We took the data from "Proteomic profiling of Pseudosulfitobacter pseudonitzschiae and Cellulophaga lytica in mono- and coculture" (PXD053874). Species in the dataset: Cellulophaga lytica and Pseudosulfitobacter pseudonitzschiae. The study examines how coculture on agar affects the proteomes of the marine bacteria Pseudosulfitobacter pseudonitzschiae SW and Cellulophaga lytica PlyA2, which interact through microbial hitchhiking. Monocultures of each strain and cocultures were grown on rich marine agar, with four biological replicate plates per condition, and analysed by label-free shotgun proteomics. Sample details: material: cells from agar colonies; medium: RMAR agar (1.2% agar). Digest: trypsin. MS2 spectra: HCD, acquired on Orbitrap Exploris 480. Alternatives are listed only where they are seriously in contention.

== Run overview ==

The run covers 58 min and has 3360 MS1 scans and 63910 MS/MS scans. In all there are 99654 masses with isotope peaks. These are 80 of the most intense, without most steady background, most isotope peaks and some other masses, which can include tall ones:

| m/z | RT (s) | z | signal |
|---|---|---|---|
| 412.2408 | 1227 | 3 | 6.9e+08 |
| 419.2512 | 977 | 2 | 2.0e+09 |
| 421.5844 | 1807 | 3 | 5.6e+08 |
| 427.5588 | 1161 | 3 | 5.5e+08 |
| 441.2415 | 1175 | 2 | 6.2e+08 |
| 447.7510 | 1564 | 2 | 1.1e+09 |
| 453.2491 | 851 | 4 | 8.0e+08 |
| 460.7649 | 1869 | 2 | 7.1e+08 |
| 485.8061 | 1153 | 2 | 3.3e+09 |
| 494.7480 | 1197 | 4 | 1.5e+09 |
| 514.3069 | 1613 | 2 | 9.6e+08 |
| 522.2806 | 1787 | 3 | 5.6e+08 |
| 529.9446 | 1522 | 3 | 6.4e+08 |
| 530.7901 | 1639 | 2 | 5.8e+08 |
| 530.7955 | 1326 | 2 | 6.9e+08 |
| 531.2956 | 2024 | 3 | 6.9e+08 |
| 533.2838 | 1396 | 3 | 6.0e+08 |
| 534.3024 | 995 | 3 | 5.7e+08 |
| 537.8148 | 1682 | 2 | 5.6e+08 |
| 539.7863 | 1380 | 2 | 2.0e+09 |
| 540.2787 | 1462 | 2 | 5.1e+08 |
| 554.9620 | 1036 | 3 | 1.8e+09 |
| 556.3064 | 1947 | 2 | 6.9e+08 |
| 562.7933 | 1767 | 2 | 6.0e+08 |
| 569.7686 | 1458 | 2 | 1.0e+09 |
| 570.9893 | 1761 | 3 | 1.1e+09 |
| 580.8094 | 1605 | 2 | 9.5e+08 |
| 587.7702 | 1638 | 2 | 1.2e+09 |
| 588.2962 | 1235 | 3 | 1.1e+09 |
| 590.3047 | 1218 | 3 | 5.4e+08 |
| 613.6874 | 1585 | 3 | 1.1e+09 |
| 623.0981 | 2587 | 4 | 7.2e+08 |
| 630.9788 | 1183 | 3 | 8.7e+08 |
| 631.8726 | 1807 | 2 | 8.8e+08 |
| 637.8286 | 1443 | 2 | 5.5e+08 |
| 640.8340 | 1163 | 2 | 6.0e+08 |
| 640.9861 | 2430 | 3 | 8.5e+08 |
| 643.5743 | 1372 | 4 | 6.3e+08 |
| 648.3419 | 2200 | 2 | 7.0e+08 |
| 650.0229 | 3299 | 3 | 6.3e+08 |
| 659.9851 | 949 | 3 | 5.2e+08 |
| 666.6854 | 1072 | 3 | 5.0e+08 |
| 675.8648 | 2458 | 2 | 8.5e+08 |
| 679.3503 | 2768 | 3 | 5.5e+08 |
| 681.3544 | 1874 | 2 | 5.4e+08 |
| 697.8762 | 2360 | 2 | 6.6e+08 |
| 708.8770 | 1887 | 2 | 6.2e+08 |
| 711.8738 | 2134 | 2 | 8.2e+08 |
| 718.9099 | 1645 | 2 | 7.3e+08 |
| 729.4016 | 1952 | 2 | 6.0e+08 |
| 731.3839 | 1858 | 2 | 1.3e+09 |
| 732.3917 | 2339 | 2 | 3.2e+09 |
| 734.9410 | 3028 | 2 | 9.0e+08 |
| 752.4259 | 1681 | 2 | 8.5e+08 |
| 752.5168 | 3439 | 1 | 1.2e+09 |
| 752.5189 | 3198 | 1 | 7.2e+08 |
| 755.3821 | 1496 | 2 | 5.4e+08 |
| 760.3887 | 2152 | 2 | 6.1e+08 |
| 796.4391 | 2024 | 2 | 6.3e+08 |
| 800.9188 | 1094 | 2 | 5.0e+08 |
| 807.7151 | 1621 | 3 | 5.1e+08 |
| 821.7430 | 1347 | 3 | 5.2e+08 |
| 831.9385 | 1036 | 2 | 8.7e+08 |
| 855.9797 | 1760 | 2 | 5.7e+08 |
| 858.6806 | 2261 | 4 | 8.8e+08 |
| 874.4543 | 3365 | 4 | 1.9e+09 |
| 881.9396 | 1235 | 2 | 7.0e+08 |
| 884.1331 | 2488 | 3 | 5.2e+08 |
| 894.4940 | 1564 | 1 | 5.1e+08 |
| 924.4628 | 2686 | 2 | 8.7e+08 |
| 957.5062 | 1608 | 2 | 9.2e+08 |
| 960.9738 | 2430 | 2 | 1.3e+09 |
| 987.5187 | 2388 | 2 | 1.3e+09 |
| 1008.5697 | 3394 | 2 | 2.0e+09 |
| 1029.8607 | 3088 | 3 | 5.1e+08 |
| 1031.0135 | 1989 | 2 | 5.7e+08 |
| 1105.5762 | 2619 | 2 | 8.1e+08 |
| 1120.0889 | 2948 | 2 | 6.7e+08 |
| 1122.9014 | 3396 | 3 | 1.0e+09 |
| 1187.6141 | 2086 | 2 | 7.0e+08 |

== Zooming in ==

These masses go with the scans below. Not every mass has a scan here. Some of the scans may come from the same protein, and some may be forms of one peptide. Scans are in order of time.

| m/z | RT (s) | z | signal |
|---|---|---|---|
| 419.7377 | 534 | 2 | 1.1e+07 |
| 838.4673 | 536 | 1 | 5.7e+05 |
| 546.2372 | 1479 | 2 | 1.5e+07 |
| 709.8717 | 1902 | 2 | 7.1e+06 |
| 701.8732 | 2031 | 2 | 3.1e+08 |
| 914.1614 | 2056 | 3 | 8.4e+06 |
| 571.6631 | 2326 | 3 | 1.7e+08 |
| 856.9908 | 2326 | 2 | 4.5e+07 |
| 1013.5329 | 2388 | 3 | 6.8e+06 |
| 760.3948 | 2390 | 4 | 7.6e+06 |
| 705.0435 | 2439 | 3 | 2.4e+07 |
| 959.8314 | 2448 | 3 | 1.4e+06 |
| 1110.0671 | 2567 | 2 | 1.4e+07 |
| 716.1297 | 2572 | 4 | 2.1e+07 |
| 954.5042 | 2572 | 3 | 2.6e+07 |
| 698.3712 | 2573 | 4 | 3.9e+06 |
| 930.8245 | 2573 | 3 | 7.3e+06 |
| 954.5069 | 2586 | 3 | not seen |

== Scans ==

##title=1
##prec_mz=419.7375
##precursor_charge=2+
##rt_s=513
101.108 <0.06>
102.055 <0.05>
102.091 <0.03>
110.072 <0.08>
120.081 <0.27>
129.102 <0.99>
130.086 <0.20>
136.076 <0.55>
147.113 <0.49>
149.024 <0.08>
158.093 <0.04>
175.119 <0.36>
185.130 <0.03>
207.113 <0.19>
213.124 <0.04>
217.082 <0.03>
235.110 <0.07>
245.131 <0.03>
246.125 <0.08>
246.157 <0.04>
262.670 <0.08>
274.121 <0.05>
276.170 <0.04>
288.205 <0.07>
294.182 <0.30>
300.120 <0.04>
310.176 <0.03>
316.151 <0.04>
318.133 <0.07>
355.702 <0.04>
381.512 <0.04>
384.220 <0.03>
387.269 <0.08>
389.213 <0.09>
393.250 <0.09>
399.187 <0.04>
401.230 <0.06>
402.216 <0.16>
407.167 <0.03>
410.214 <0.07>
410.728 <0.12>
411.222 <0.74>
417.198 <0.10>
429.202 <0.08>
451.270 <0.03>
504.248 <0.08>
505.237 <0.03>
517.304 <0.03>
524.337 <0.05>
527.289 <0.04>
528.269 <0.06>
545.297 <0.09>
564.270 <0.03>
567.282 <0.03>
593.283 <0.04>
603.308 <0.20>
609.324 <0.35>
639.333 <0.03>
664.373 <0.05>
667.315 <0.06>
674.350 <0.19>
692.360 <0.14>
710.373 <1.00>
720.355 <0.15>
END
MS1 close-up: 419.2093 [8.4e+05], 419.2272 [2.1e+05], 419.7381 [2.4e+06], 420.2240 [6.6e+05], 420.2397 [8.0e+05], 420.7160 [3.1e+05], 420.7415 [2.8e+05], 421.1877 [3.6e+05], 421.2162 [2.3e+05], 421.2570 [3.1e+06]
Sequence: KTSEVFK
Estimated probability: 0.99
Annotation:
147.113,y1
294.182,y2
393.250,y3
609.324,y5
710.373,y6
545.297,b5
692.360,b6
129.102,y1-H2O
130.086,y1-NH3
276.170,y2-H2O
213.124,b2-NH3
429.202,b4-NH3
528.269,b5-NH3
674.350,b6-H2O
101.108,a1
410.728,p-H2O^2
411.222,p-NH3^2
217.082,internal SE
316.151,internal SEV
417.198,internal TSEV
102.055,imm E
120.081,imm F

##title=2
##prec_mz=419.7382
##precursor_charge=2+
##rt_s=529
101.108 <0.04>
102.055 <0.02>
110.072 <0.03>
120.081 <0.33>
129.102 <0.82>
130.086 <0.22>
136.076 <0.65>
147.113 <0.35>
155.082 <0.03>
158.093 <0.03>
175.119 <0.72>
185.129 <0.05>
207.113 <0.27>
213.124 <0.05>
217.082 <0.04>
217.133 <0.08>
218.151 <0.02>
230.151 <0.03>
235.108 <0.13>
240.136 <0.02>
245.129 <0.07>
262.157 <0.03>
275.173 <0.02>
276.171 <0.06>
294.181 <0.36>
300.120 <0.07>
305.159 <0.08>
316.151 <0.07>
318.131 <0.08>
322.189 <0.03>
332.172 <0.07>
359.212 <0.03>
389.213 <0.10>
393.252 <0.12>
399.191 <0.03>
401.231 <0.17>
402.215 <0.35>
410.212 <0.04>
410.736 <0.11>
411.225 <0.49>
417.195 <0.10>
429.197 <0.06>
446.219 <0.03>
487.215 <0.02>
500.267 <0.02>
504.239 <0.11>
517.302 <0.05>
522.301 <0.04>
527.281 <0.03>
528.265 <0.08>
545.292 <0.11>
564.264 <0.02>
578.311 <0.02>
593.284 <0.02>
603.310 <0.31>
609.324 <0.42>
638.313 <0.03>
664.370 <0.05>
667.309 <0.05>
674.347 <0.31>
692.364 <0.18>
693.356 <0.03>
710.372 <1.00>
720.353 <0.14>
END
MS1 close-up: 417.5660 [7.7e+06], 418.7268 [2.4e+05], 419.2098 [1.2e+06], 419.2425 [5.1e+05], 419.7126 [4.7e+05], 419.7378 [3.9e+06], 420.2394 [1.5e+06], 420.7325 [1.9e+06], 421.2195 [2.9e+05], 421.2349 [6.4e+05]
The same precursor as scan 1 and at about the same time. Recurring here: scan 1's b5, b6, y1, y2, y3, y5 and y6.
Sequence: KTSEVFK
Estimated probability: 0.99
Annotation:
147.113,y1
294.181,y2
393.252,y3
522.301,y4
609.324,y5
710.372,y6
230.151,b2
446.219,b4
545.292,b5
692.364,b6
129.102,y1-H2O
130.086,y1-NH3
276.171,y2-H2O
693.356,y6-NH3
213.124,b2-NH3
429.197,b4-NH3
527.281,b5-H2O
528.265,b5-NH3
674.347,b6-H2O
101.108,a1
517.302,a5
664.370,a6
410.736,p-H2O^2
411.225,p-NH3^2
217.082,internal SE
300.120,internal TSE-H2O
316.151,internal SEV
318.131,internal TSE
102.055,imm E
120.081,imm F

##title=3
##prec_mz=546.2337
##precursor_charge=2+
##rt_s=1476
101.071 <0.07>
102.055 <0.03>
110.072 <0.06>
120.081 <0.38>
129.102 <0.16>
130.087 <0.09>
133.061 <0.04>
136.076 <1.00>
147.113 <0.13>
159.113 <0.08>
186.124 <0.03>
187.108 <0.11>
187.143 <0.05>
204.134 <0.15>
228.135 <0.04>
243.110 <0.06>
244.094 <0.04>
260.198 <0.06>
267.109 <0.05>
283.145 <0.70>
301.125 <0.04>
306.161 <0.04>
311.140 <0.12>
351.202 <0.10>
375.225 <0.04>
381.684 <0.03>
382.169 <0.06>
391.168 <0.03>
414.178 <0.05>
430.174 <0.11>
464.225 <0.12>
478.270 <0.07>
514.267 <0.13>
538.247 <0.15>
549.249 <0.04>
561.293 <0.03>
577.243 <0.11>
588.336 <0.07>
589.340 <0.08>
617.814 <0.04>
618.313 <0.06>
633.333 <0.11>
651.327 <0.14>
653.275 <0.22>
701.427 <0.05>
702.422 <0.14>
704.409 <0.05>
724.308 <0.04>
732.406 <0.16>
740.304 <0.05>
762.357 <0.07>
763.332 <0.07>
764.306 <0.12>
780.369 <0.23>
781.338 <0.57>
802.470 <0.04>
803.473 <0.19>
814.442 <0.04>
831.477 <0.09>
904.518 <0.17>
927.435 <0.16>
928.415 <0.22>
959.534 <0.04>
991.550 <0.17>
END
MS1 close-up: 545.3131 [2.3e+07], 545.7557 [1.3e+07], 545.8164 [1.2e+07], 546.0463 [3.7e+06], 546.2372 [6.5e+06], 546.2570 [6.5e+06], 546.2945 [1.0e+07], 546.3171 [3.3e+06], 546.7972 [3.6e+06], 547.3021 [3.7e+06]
Sequence: YFQDTMMR
Estimated probability: 0.90
Annotation:
306.161,y2
538.247,y4
653.275,y5
781.338,y6
391.168,y6^2
928.415,y7
311.140,b2
763.332,y6-H2O
764.306,y6-NH3
382.169,y6-H2O^2
283.145,a2
244.094,internal QD
101.071,imm Q
120.081,imm F
136.076,imm Y
Probable co-eluting peptide: YFEHYFGK [z=2] - y1 147.113, y2 204.134, y3 351.202, y4 514.267, b4 577.243, y5 651.327, b5 740.304, y6 780.369, y7 927.435

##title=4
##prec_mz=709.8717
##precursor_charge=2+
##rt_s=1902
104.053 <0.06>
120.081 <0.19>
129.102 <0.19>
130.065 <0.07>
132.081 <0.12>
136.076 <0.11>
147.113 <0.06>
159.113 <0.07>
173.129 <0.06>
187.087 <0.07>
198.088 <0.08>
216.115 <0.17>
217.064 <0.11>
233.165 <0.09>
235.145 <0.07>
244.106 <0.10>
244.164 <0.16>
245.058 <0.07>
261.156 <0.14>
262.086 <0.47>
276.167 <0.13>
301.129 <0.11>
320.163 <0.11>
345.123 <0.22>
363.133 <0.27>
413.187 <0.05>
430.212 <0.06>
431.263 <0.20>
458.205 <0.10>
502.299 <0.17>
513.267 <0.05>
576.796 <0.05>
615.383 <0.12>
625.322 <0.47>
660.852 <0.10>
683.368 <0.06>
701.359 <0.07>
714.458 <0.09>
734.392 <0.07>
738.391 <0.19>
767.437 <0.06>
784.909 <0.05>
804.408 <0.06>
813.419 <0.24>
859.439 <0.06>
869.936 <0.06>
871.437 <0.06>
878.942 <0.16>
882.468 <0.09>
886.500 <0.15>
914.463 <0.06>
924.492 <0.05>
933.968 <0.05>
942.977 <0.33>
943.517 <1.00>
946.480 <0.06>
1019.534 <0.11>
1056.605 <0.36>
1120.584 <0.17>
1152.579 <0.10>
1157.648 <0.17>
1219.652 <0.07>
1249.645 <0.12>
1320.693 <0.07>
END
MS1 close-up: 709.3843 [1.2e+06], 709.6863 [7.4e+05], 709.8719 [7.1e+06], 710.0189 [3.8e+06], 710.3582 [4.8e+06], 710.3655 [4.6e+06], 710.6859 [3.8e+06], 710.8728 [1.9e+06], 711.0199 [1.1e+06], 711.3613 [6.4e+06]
Sequence: M[Oxidation]NTIGGDVLAGLNK
Estimated probability: 0.99
Annotation:
147.113,y1
261.156,y2
431.263,y4
502.299,y5
615.383,y6
714.458,y7
886.500,y9
943.517,y10
1056.605,y11
1157.648,y12
262.086,b2
363.133,b3
129.102,y1-H2O
198.088,b2-CH4SO
245.058,b2-NH3
345.123,b3-H2O
458.205,b4-H2O
701.359,p-NH3^2
104.053,imm M
Probable co-eluting peptide: GWGAMGTFTVTHDISKYTR [z=3] - b2 244.106, y2 276.167, b3 301.129, y6 767.437, y7 882.468, y8 1019.534, y10 1219.652, y11 1320.693

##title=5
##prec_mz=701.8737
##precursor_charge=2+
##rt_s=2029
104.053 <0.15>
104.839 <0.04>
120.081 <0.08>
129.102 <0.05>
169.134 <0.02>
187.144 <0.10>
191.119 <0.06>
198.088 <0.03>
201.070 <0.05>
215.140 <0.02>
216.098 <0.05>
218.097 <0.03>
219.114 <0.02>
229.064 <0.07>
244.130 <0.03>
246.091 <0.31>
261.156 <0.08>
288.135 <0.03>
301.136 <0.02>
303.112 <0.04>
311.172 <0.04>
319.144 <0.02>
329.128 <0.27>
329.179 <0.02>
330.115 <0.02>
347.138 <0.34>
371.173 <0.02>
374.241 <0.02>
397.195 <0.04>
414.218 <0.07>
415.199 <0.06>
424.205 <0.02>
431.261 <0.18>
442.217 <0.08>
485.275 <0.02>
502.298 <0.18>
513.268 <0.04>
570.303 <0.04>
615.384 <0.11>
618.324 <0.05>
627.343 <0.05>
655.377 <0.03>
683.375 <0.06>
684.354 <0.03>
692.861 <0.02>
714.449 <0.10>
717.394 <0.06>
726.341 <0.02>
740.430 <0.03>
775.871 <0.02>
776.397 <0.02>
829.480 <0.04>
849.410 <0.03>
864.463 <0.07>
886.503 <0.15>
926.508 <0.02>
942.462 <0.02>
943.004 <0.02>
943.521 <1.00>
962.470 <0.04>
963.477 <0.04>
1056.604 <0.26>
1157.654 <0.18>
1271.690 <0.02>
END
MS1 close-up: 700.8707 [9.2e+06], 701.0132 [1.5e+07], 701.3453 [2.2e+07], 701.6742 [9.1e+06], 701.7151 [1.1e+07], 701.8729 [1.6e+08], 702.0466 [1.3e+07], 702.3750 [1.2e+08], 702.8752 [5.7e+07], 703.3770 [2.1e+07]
Against scan 4, the neutral mass is about 16.00 Da lighter. Shared peaks include that scan's y4, y5, y6, y7, y9, y10, y11 and y12. Shifted by that mass: scan 4's b2 to 246.091, b3 to 347.138.
Sequence: MNTIGGDVLAGLNK
Estimated probability: 0.99
Annotation:
261.156,y2
374.241,y3
431.261,y4
502.298,y5
615.384,y6
714.449,y7
829.480,y8
886.503,y9
943.521,y10
1056.604,y11
1157.654,y12
1271.690,y13
246.091,b2
347.138,b3
129.102,y1-H2O
244.130,y2-NH3
485.275,y5-NH3
627.343,y13-H2O^2
229.064,b2-NH3
329.128,b3-H2O
330.115,b3-NH3
442.217,b4-H2O
218.097,a2
319.144,a3
692.861,p-H2O^2
187.144,internal TI-CO
198.088,internal NT-H2O
215.140,internal TI
216.098,internal NT
311.172,internal NTI-H2O
329.179,internal NTI
104.053,imm M
Probable co-eluting peptide: VGDKVQLVGDDLFVTNVER [z=3] - y5 618.324, y6 717.394, b7 740.430, y7 864.463

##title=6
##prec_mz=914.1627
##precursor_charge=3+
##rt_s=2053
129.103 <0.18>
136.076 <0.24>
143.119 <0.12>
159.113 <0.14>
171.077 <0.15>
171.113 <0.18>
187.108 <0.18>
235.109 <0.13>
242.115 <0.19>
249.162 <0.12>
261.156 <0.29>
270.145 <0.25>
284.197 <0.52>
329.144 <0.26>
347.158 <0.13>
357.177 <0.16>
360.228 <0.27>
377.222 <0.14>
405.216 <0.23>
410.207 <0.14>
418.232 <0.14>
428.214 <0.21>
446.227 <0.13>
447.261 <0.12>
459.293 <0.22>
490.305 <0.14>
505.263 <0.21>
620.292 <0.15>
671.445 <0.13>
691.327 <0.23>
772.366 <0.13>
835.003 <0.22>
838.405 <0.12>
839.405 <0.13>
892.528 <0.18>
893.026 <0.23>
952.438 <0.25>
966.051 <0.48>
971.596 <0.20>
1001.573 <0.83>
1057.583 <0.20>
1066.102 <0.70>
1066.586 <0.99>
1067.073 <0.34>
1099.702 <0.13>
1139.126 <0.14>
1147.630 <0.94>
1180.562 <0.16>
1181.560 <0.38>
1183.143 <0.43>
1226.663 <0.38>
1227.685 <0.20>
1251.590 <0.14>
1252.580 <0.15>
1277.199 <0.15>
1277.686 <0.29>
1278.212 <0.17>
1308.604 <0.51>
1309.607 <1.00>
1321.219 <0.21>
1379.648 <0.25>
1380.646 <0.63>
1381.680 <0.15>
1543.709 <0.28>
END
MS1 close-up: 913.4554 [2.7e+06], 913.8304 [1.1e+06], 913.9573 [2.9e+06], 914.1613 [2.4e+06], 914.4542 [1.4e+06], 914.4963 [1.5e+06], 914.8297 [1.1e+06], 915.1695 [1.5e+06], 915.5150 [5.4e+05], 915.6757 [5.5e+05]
Sequence: VSTSAYEAFDTNLLQKGKDIVVVNK at M+1
Estimated probability: 0.99
Annotation:
261.156,y2
360.228,y3
459.293,y4
671.445,y6
971.596,y9
1099.702,y10
835.003,y15^2
892.528,y16^2
966.051,y17^2
1001.573,y18^2
1066.102,y19^2
1147.630,y20^2
1183.143,y21^2
1226.663,y22^2
1277.199,y23^2
187.108,b2
446.227,b5
129.103,y1-H2O
1057.583,y19-NH3^2
1139.126,y20-NH3^2
270.145,b3-H2O
357.177,b4-H2O
428.214,b5-H2O
159.113,a2
418.232,a5
235.109,internal AY
347.158,internal STSA
136.076,imm Y
893.026,y16^2+i

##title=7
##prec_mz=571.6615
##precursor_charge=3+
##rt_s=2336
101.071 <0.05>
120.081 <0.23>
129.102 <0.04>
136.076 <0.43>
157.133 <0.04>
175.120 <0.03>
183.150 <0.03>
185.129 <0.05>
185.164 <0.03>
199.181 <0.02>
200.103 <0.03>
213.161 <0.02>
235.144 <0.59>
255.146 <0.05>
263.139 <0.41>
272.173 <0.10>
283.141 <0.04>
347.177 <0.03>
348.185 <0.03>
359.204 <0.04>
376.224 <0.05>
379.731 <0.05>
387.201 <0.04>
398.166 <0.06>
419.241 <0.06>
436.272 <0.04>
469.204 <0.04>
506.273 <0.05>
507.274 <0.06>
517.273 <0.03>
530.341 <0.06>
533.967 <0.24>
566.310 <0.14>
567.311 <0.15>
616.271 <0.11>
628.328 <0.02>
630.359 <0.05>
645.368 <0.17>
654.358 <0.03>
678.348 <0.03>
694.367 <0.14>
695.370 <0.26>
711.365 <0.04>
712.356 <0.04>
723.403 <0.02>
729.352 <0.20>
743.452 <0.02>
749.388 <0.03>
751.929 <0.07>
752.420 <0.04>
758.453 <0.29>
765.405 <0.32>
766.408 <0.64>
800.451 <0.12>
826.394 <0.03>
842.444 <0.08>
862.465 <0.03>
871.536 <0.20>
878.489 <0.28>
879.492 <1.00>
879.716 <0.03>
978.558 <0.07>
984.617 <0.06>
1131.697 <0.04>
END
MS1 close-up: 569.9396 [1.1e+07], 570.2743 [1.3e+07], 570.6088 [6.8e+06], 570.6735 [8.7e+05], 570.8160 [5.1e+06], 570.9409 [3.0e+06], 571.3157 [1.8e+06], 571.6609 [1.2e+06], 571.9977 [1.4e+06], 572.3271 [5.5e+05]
Sequence: IPGQDAFIILDNIRK
Estimated probability: 0.99
Annotation:
530.341,y4
645.368,y5
758.453,y6
379.731,y6^2
871.536,y7
436.272,y7^2
984.617,y8
1131.697,y9
723.403,y12^2
751.929,y13^2
800.451,y14^2
533.967,y14^3
729.352,b7
842.444,b8
129.102,y1-H2O
183.150,a2
283.141,internal PGQ
398.166,internal PGQD
469.204,internal PGQDA
616.271,internal PGQDAF
101.071,imm Q
120.081,imm F

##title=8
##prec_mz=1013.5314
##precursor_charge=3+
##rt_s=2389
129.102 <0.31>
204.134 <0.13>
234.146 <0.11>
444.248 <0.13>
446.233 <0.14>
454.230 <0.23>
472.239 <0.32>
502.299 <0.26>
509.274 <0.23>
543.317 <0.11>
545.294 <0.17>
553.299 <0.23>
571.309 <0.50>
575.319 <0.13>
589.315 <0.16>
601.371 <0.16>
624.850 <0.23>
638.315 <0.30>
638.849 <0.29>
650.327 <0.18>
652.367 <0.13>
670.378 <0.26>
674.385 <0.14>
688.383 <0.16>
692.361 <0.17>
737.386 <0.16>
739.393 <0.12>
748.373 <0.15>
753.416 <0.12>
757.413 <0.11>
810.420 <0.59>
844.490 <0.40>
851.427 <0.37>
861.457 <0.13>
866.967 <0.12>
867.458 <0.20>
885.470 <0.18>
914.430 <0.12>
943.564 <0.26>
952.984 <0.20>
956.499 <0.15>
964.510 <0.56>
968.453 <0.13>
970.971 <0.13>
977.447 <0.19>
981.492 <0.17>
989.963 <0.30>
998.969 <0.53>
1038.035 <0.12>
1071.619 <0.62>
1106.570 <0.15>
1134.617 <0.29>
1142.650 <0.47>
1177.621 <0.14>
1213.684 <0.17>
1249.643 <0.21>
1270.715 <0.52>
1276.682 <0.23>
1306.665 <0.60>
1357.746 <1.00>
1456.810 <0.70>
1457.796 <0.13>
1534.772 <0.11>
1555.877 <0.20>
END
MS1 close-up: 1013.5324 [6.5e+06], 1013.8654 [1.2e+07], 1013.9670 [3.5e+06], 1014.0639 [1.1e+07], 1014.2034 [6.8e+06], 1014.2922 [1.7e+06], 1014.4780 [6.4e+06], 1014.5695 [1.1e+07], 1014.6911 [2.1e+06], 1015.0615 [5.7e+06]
Sequence: KTSEVFKNSGVVVEDLGDGILNVEFQSK
Estimated probability: 0.99
Annotation:
234.146,y2
509.274,y4
638.315,y5
737.386,y6
851.427,y7
964.510,y8
1134.617,y10
1249.643,y11
1306.665,y12
1534.772,y14
545.294,b5
692.361,b6
1177.621,b11
589.315,b11^2
1276.682,b12
638.849,b12^2
688.383,b13^2
810.420,b15^2
866.967,b16^2
952.984,b18^2
981.492,b19^2
1038.035,b20^2
129.102,y1-H2O
1357.746,b13-H2O

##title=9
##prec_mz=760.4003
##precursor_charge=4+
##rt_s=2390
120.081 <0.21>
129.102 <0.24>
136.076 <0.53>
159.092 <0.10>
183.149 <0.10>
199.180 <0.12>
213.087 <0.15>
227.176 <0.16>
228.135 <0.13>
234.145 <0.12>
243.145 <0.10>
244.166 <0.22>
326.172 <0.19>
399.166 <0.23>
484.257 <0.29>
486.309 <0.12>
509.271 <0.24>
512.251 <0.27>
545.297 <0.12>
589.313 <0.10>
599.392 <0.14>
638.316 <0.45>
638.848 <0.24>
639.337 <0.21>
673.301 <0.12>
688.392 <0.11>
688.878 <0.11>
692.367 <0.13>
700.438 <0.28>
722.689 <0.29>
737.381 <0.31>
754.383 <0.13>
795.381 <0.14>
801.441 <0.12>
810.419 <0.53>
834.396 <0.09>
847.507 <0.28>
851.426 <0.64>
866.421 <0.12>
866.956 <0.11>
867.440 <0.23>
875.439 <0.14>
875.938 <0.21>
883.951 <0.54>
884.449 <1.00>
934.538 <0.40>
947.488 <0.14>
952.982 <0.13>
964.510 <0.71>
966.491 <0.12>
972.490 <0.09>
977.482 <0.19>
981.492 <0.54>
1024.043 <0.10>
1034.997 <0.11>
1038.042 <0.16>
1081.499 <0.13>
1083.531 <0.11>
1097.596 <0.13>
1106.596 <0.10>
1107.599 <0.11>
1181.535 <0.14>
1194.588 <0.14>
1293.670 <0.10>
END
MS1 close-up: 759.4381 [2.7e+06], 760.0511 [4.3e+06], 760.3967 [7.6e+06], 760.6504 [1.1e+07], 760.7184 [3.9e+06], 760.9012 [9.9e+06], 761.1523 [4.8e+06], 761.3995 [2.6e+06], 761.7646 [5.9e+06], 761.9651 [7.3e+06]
The same neutral mass as scan 8, at another charge and at about the same time. The peaks in common include that scan's b19^2, b20^2, y2, y4, y5, y6, y7 and y8.
Sequence: KTSEVFKNSGVVVEDLGDGILNVEFQSK
Estimated probability: 0.99
Annotation:
234.145,y2
509.271,y4
638.316,y5
737.381,y6
851.426,y7
964.510,y8
159.092,b3^2
545.297,b5
692.367,b6
589.313,b11^2
638.848,b12^2
688.392,b13^2
810.419,b15^2
866.956,b16^2
952.982,b18^2
981.492,b19^2
1038.042,b20^2
129.102,y1-H2O
834.396,y7-NH3
947.488,y8-NH3
972.490,b19-H2O^2
120.081,imm F

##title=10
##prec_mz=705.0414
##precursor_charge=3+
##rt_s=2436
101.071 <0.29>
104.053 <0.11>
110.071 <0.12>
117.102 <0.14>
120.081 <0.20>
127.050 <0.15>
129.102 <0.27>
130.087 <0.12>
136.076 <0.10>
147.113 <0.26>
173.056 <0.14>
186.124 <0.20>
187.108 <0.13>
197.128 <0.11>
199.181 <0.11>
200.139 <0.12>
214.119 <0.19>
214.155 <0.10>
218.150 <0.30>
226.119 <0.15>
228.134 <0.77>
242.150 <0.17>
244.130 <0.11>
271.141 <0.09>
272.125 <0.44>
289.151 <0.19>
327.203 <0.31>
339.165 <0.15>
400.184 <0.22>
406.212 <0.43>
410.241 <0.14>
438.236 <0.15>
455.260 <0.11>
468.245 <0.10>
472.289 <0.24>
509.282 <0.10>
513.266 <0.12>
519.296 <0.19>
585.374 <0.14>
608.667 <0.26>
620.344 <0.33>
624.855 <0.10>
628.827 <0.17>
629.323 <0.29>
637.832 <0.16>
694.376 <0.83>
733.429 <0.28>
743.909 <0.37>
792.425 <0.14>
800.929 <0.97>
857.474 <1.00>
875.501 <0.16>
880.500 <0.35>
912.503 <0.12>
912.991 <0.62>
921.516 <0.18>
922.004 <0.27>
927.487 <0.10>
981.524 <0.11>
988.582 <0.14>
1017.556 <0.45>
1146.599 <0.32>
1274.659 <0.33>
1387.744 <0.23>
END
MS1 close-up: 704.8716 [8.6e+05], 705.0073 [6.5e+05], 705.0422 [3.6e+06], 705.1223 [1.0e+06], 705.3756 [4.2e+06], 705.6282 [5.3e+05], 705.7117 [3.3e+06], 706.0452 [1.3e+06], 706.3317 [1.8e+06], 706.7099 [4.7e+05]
Sequence: GDVQLNVLQEHFLTIGMAK
Estimated probability: 0.99
Annotation:
147.113,y1
218.150,y2
406.212,y4
519.296,y5
620.344,y6
733.429,y7
880.500,y8
1017.556,y9
509.282,y9^2
1146.599,y10
1274.659,y11
637.832,y11^2
1387.744,y12
694.376,y12^2
743.909,y13^2
800.929,y14^2
857.474,y15^2
173.056,b2
272.125,b3
400.184,b4
513.266,b5
129.102,y1-H2O
130.087,y1-NH3
200.139,y2-H2O
628.827,y11-H2O^2
629.323,y11-NH3^2
792.425,y14-NH3^2
912.503,y16-H2O^2
912.991,y16-NH3^2
244.130,a3
186.124,internal NV-CO
214.119,internal NV
214.155,internal QL-CO
228.134,internal VQ
242.150,internal QL
327.203,internal LNV
455.260,internal VQLN
101.071,imm Q
104.053,imm M
110.071,imm H
120.081,imm F

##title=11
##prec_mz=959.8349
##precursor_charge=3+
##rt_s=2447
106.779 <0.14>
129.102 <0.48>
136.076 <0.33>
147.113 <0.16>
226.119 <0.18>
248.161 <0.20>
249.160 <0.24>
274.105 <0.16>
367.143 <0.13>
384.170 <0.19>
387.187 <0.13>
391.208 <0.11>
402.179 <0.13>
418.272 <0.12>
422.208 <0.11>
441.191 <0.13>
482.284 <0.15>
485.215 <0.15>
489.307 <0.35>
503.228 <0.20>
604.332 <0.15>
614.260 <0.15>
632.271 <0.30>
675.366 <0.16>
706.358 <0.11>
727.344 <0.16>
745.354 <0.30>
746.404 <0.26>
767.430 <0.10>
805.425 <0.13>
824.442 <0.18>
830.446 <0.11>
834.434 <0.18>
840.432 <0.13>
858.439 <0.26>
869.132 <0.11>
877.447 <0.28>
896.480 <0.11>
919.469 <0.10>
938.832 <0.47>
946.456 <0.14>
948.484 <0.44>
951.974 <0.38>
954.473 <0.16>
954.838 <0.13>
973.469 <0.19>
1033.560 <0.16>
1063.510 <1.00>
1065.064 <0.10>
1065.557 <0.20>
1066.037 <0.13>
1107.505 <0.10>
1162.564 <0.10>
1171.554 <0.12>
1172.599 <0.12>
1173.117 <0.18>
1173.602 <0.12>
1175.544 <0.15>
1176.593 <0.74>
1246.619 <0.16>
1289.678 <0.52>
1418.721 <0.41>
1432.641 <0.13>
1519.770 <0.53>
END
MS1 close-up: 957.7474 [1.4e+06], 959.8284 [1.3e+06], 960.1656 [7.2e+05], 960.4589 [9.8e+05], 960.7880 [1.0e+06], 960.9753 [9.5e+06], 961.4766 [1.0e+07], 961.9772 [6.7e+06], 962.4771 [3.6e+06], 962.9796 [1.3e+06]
Sequence: ASDLFSKGDVQLNVLQEHFLTIGM[Oxidation]AK
Estimated probability: 0.90
Annotation:
147.113,y1
422.208,y4
896.480,y8
1033.560,y9
1065.064,y19^2
1172.599,y21^2
274.105,b3
387.187,b4
858.439,b16^2
129.102,y1-H2O
1065.557,y19^2+i

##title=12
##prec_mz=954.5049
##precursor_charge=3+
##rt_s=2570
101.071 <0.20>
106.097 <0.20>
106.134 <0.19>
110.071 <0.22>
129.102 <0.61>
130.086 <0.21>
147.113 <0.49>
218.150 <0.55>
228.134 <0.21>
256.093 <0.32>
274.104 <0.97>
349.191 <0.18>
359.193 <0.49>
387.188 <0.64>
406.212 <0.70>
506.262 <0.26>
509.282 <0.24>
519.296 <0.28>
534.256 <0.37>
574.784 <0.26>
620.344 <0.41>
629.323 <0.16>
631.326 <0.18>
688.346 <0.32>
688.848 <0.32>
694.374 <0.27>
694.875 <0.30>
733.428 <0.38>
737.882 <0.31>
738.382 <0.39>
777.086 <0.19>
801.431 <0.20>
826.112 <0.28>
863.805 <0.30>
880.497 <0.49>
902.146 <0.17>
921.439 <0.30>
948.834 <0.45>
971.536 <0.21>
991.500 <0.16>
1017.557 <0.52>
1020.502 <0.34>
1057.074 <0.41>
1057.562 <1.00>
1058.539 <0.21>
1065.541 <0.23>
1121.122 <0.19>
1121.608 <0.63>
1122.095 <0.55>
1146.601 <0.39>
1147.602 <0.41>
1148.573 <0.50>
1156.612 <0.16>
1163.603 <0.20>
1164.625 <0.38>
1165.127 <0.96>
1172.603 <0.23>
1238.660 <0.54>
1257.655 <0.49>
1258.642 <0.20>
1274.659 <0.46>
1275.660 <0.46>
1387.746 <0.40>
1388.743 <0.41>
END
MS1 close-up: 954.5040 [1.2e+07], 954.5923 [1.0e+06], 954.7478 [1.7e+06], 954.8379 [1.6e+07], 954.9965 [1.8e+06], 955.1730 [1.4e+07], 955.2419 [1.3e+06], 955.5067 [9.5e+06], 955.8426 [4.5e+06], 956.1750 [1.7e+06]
Relative to scan 11, the neutral mass is about 15.99 Da lighter. Recurring here: scan 11's b3, b4 and y1. Moved by the same mass, divided by the ion's charge: that scan's y4 to 406.212, y8 to 880.497, y9 to 1017.557, y21^2 to 1164.625.
Sequence: ASDLFSKGDVQLNVLQEHFLTIGMAK
Estimated probability: 0.99
Annotation:
147.113,y1
218.150,y2
349.191,y3
406.212,y4
519.296,y5
620.344,y6
733.428,y7
880.497,y8
1017.557,y9
509.282,y9^2
1146.601,y10
1274.659,y11
1387.746,y12
694.374,y12^2
1164.625,y21^2
274.104,b3
387.188,b4
534.256,b5
921.439,b9
1020.502,b10
574.784,b11^2
631.326,b12^2
688.346,b13^2
737.882,b14^2
991.500,b18^2
129.102,y1-H2O
130.086,y1-NH3
629.323,y11-NH3^2
256.093,b3-H2O
359.193,a4
506.262,a5
948.834,p-NH3^3
228.134,internal VQ
101.071,imm Q
110.071,imm H
688.848,b13^2+i
694.875,y12^2+i
738.382,b14^2+i
1147.602,y10+i
1165.127,y21^2+i
1275.660,y11+i
1388.743,y12+i

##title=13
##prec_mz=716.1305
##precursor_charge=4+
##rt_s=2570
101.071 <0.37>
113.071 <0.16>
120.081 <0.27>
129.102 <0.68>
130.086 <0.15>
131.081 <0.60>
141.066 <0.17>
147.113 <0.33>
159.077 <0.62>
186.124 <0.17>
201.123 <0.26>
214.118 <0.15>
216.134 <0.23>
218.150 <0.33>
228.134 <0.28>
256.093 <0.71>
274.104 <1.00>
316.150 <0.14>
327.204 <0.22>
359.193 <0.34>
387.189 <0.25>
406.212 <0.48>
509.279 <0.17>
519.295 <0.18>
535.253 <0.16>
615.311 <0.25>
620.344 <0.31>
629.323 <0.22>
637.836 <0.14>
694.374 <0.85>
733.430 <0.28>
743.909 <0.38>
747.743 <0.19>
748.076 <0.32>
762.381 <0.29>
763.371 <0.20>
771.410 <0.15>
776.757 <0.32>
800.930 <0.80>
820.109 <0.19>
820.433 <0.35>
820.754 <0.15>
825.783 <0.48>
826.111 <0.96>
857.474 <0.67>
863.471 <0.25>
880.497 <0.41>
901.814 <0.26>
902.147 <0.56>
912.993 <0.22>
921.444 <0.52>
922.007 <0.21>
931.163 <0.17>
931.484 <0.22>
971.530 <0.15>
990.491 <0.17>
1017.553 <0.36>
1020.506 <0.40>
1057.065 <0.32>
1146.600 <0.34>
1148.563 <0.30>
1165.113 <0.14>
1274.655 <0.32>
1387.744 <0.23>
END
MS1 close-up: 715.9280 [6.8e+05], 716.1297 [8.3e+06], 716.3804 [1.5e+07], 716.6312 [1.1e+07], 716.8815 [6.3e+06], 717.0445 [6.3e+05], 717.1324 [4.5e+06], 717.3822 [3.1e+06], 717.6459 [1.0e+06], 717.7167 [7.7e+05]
Same neutral mass as scan 12, in a different charge state and at about the same time. Shared peaks include that scan's y7, y8, y9, y9^2, y10, y11, y12 and y12^2.
Sequence: ASDLFSKGDVQLNVLQEHFLTIGMAK
Estimated probability: 0.99
Annotation:
147.113,y1
218.150,y2
406.212,y4
519.295,y5
620.344,y6
733.430,y7
880.497,y8
1017.553,y9
509.279,y9^2
1146.600,y10
1274.655,y11
637.836,y11^2
1387.744,y12
694.374,y12^2
743.909,y13^2
800.930,y14^2
857.474,y15^2
1057.065,y19^2
747.743,y20^3
776.757,y21^3
825.783,y22^3
863.471,y23^3
901.814,y24^3
159.077,b2
274.104,b3
387.189,b4
921.444,b9
1020.506,b10
1148.563,b11
129.102,y1-H2O
130.086,y1-NH3
201.123,y2-NH3
629.323,y11-NH3^2
912.993,y16-NH3^2
141.066,b2-H2O
256.093,b3-H2O
131.081,a2
359.193,a4
186.124,internal KG
214.118,internal NV
216.134,internal SK
228.134,internal VQ
316.150,internal SDL
327.204,internal LNV
101.071,imm Q
120.081,imm F
748.076,y20^3+i
826.111,y22^3+i
902.147,y24^3+i

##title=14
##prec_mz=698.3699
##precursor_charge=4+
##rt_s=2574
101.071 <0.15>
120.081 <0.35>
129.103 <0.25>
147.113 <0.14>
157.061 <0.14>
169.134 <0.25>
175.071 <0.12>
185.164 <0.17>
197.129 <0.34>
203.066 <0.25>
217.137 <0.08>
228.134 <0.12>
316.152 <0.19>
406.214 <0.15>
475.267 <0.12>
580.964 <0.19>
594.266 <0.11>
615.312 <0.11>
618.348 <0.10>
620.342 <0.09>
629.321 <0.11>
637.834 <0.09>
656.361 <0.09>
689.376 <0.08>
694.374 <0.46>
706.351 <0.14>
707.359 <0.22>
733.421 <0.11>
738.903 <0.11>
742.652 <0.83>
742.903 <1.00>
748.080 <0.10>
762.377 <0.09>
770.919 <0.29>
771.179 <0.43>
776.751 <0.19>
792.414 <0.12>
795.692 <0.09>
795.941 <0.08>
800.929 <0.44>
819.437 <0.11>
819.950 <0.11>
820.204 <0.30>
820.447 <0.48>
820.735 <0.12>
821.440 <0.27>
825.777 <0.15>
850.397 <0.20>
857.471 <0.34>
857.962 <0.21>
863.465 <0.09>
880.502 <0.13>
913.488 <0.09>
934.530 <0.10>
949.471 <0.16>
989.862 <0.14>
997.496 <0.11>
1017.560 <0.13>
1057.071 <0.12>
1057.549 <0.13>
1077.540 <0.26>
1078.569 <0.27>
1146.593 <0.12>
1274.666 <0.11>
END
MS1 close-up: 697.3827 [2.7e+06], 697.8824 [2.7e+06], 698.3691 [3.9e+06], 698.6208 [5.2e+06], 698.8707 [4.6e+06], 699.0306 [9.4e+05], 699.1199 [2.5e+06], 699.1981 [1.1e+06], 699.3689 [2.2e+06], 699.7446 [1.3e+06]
Compared with scan 12, this peptide measures about 71.04 Da lighter. The two peak together, so the shorter may have broken off the longer in the ion source. Shared peaks include scan 12's y4, y6, y7, y8, y9, y10, y11 and y12^2. Shifted by that mass: scan 12's b3 to 203.066 (b2 here), b4 to 316.152 (b3 here), b9 to 850.397 (b8 here), b10 to 949.471 (b9 here).
Sequence: SDLFSKGDVQLNVLQEHFLTIGMAK
Estimated probability: 0.99
Annotation:
147.113,y1
406.214,y4
620.342,y6
733.421,y7
880.502,y8
1017.560,y9
1146.593,y10
1274.666,y11
637.834,y11^2
694.374,y12^2
800.929,y14^2
857.471,y15^2
1057.071,y19^2
776.751,y21^3
825.777,y22^3
863.465,y23^3
203.066,b2
316.152,b3
850.397,b8
949.471,b9
1077.540,b10
129.103,y1-H2O
629.321,y11-NH3^2
792.414,y14-NH3^2
175.071,a2
101.071,imm Q
120.081,imm F

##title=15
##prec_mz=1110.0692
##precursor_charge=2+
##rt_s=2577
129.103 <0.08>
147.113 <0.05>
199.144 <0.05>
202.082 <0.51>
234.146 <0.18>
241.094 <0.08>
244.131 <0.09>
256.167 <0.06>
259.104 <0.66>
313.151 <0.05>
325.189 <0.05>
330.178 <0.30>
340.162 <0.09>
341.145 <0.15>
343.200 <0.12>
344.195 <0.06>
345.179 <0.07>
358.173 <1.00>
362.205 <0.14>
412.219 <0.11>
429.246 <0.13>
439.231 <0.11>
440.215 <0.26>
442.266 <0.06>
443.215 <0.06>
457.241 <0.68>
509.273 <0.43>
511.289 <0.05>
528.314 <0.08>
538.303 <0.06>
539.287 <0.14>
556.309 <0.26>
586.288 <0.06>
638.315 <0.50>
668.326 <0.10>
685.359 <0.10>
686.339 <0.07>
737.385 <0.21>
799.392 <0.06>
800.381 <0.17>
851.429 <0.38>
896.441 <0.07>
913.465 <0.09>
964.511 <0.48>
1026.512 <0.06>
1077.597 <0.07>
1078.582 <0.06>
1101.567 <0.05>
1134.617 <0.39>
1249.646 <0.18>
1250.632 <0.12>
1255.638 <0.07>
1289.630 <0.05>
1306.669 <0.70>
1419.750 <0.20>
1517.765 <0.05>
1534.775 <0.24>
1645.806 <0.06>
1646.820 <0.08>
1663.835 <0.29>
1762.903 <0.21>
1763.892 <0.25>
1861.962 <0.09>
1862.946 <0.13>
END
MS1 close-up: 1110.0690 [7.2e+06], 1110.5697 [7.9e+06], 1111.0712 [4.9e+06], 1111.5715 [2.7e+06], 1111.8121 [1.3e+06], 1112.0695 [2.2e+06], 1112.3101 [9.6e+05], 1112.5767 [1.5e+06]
Compared with scan 9, the neutral mass is about 819.45 Da lighter. Shared peaks include scan 9's y2, y4, y5, y6, y7 and y8.
Sequence: NSGVVVEDLGDGILNVEFQSK
Estimated probability: 0.99
Annotation:
147.113,y1
234.146,y2
362.205,y3
509.273,y4
638.315,y5
737.385,y6
851.429,y7
964.511,y8
1077.597,y9
1134.617,y10
1249.646,y11
1306.669,y12
1419.750,y13
1534.775,y14
1663.835,y15
1762.903,y16
1861.962,y17
202.082,b2
259.104,b3
358.173,b4
457.241,b5
556.309,b6
685.359,b7
800.381,b8
913.465,b9
129.103,y1-H2O
344.195,y3-H2O
345.179,y3-NH3
1289.630,y12-NH3
1517.765,y14-NH3
1645.806,y15-H2O
241.094,b3-H2O
340.162,b4-H2O
341.145,b4-NH3
439.231,b5-H2O
440.215,b5-NH3
538.303,b6-H2O
539.287,b6-NH3
668.326,b7-NH3
896.441,b9-NH3
330.178,a4
429.246,a5
528.314,a6
199.144,internal VV
244.131,internal SGV
256.167,internal GVV
343.200,internal SGVV
443.215,internal VVED
1646.820,y15-H2O+i
1763.892,y16+i

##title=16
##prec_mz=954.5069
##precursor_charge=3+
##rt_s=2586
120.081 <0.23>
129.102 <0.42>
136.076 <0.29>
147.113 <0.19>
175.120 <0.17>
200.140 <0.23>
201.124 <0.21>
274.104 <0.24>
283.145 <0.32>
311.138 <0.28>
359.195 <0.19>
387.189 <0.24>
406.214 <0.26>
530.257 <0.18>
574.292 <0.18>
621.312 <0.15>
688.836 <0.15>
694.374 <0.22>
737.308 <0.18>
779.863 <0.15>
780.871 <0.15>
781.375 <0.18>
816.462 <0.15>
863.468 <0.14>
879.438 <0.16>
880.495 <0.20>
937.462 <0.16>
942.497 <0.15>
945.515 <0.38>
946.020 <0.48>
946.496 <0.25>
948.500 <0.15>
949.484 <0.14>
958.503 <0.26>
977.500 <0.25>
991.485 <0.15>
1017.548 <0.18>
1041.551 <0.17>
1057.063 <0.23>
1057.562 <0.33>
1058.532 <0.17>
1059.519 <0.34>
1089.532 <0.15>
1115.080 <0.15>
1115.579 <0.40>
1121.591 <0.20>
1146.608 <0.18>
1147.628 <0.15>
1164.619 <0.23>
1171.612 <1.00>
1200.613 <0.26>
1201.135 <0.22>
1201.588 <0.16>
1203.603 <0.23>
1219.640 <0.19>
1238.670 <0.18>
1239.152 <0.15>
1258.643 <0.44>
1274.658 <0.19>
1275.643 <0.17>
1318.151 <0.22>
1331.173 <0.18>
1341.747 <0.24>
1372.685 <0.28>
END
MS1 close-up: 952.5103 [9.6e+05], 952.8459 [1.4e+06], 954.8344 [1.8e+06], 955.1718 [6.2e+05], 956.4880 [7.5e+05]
The same neutral mass as scan 13, in a different charge state and at about the same time. Shared peaks include scan 13's y1, y4, y8, y9, y10, y11, y12^2 and y19^2.
Sequence: ASDLFSKGDVQLNVLQEHFLTIGMAK
Estimated probability: 0.90
Annotation:
147.113,y1
406.214,y4
880.495,y8
1017.548,y9
1146.608,y10
1274.658,y11
694.374,y12^2
1057.063,y19^2
1164.619,y21^2
274.104,b3
387.189,b4
1121.591,b20^2
129.102,y1-H2O
200.140,y2-H2O
201.124,y2-NH3
863.468,y8-NH3
1219.640,b22-H2O^2
359.195,a4
948.500,p-H2O^3
120.081,imm F
1057.562,y19^2+i

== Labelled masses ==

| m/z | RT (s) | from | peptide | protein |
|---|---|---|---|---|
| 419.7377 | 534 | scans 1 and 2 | KTSEVFK | 3-hydroxyacyl-CoA dehydrogenase NAD-binding protein (F0RIL8) |
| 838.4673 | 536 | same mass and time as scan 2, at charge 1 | KTSEVFK | 3-hydroxyacyl-CoA dehydrogenase NAD-binding protein (F0RIL8) |
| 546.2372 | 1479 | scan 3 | YFQDTMMR | 3-hydroxyacyl-CoA dehydrogenase NAD-binding protein (F0RIL8) |
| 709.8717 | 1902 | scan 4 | M[Oxidation]NTIGGDVLAGLNK | 3-hydroxyacyl-CoA dehydrogenase NAD-binding protein (F0RIL8) |
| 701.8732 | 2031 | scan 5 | MNTIGGDVLAGLNK | 3-hydroxyacyl-CoA dehydrogenase NAD-binding protein (F0RIL8) |
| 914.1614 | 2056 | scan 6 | VSTSAYEAFDTNLLQKGKDIVVVNK at M+1 | 3-hydroxyacyl-CoA dehydrogenase NAD-binding protein (F0RIL8) |
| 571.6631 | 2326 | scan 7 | IPGQDAFIILDNIRK | 3-hydroxyacyl-CoA dehydrogenase NAD-binding protein (F0RIL8) |
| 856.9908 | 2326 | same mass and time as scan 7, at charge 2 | IPGQDAFIILDNIRK | 3-hydroxyacyl-CoA dehydrogenase NAD-binding protein (F0RIL8) |
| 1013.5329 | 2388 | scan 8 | KTSEVFKNSGVVVEDLGDGILNVEFQSK | 3-hydroxyacyl-CoA dehydrogenase NAD-binding protein (F0RIL8) |
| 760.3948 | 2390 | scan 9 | KTSEVFKNSGVVVEDLGDGILNVEFQSK | 3-hydroxyacyl-CoA dehydrogenase NAD-binding protein (F0RIL8) |
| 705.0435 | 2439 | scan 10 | GDVQLNVLQEHFLTIGMAK | 3-hydroxyacyl-CoA dehydrogenase NAD-binding protein (F0RIL8) |
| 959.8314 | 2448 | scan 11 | ASDLFSKGDVQLNVLQEHFLTIGM[Oxidation]AK | 3-hydroxyacyl-CoA dehydrogenase NAD-binding protein (F0RIL8) |
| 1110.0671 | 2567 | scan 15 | NSGVVVEDLGDGILNVEFQSK | 3-hydroxyacyl-CoA dehydrogenase NAD-binding protein (F0RIL8) |
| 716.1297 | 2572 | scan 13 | ASDLFSKGDVQLNVLQEHFLTIGMAK | 3-hydroxyacyl-CoA dehydrogenase NAD-binding protein (F0RIL8) |
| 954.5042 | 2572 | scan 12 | ASDLFSKGDVQLNVLQEHFLTIGMAK | 3-hydroxyacyl-CoA dehydrogenase NAD-binding protein (F0RIL8) |
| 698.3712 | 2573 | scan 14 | SDLFSKGDVQLNVLQEHFLTIGMAK | 3-hydroxyacyl-CoA dehydrogenase NAD-binding protein (F0RIL8) |
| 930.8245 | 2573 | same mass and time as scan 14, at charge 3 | SDLFSKGDVQLNVLQEHFLTIGMAK | 3-hydroxyacyl-CoA dehydrogenase NAD-binding protein (F0RIL8) |
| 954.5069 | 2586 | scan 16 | ASDLFSKGDVQLNVLQEHFLTIGMAK | 3-hydroxyacyl-CoA dehydrogenase NAD-binding protein (F0RIL8) |

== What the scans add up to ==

- Scans 1, 2, 3, 4, 5, 6, 7, 8, 9, 10, 11, 12, 13, 14, 15 and 16: 10 peptides of 3-hydroxyacyl-CoA dehydrogenase NAD-binding protein (Celly_2545, F0RIL8). These scans cover residues 464-519, 567-574 and 635-685 of its 801 residues.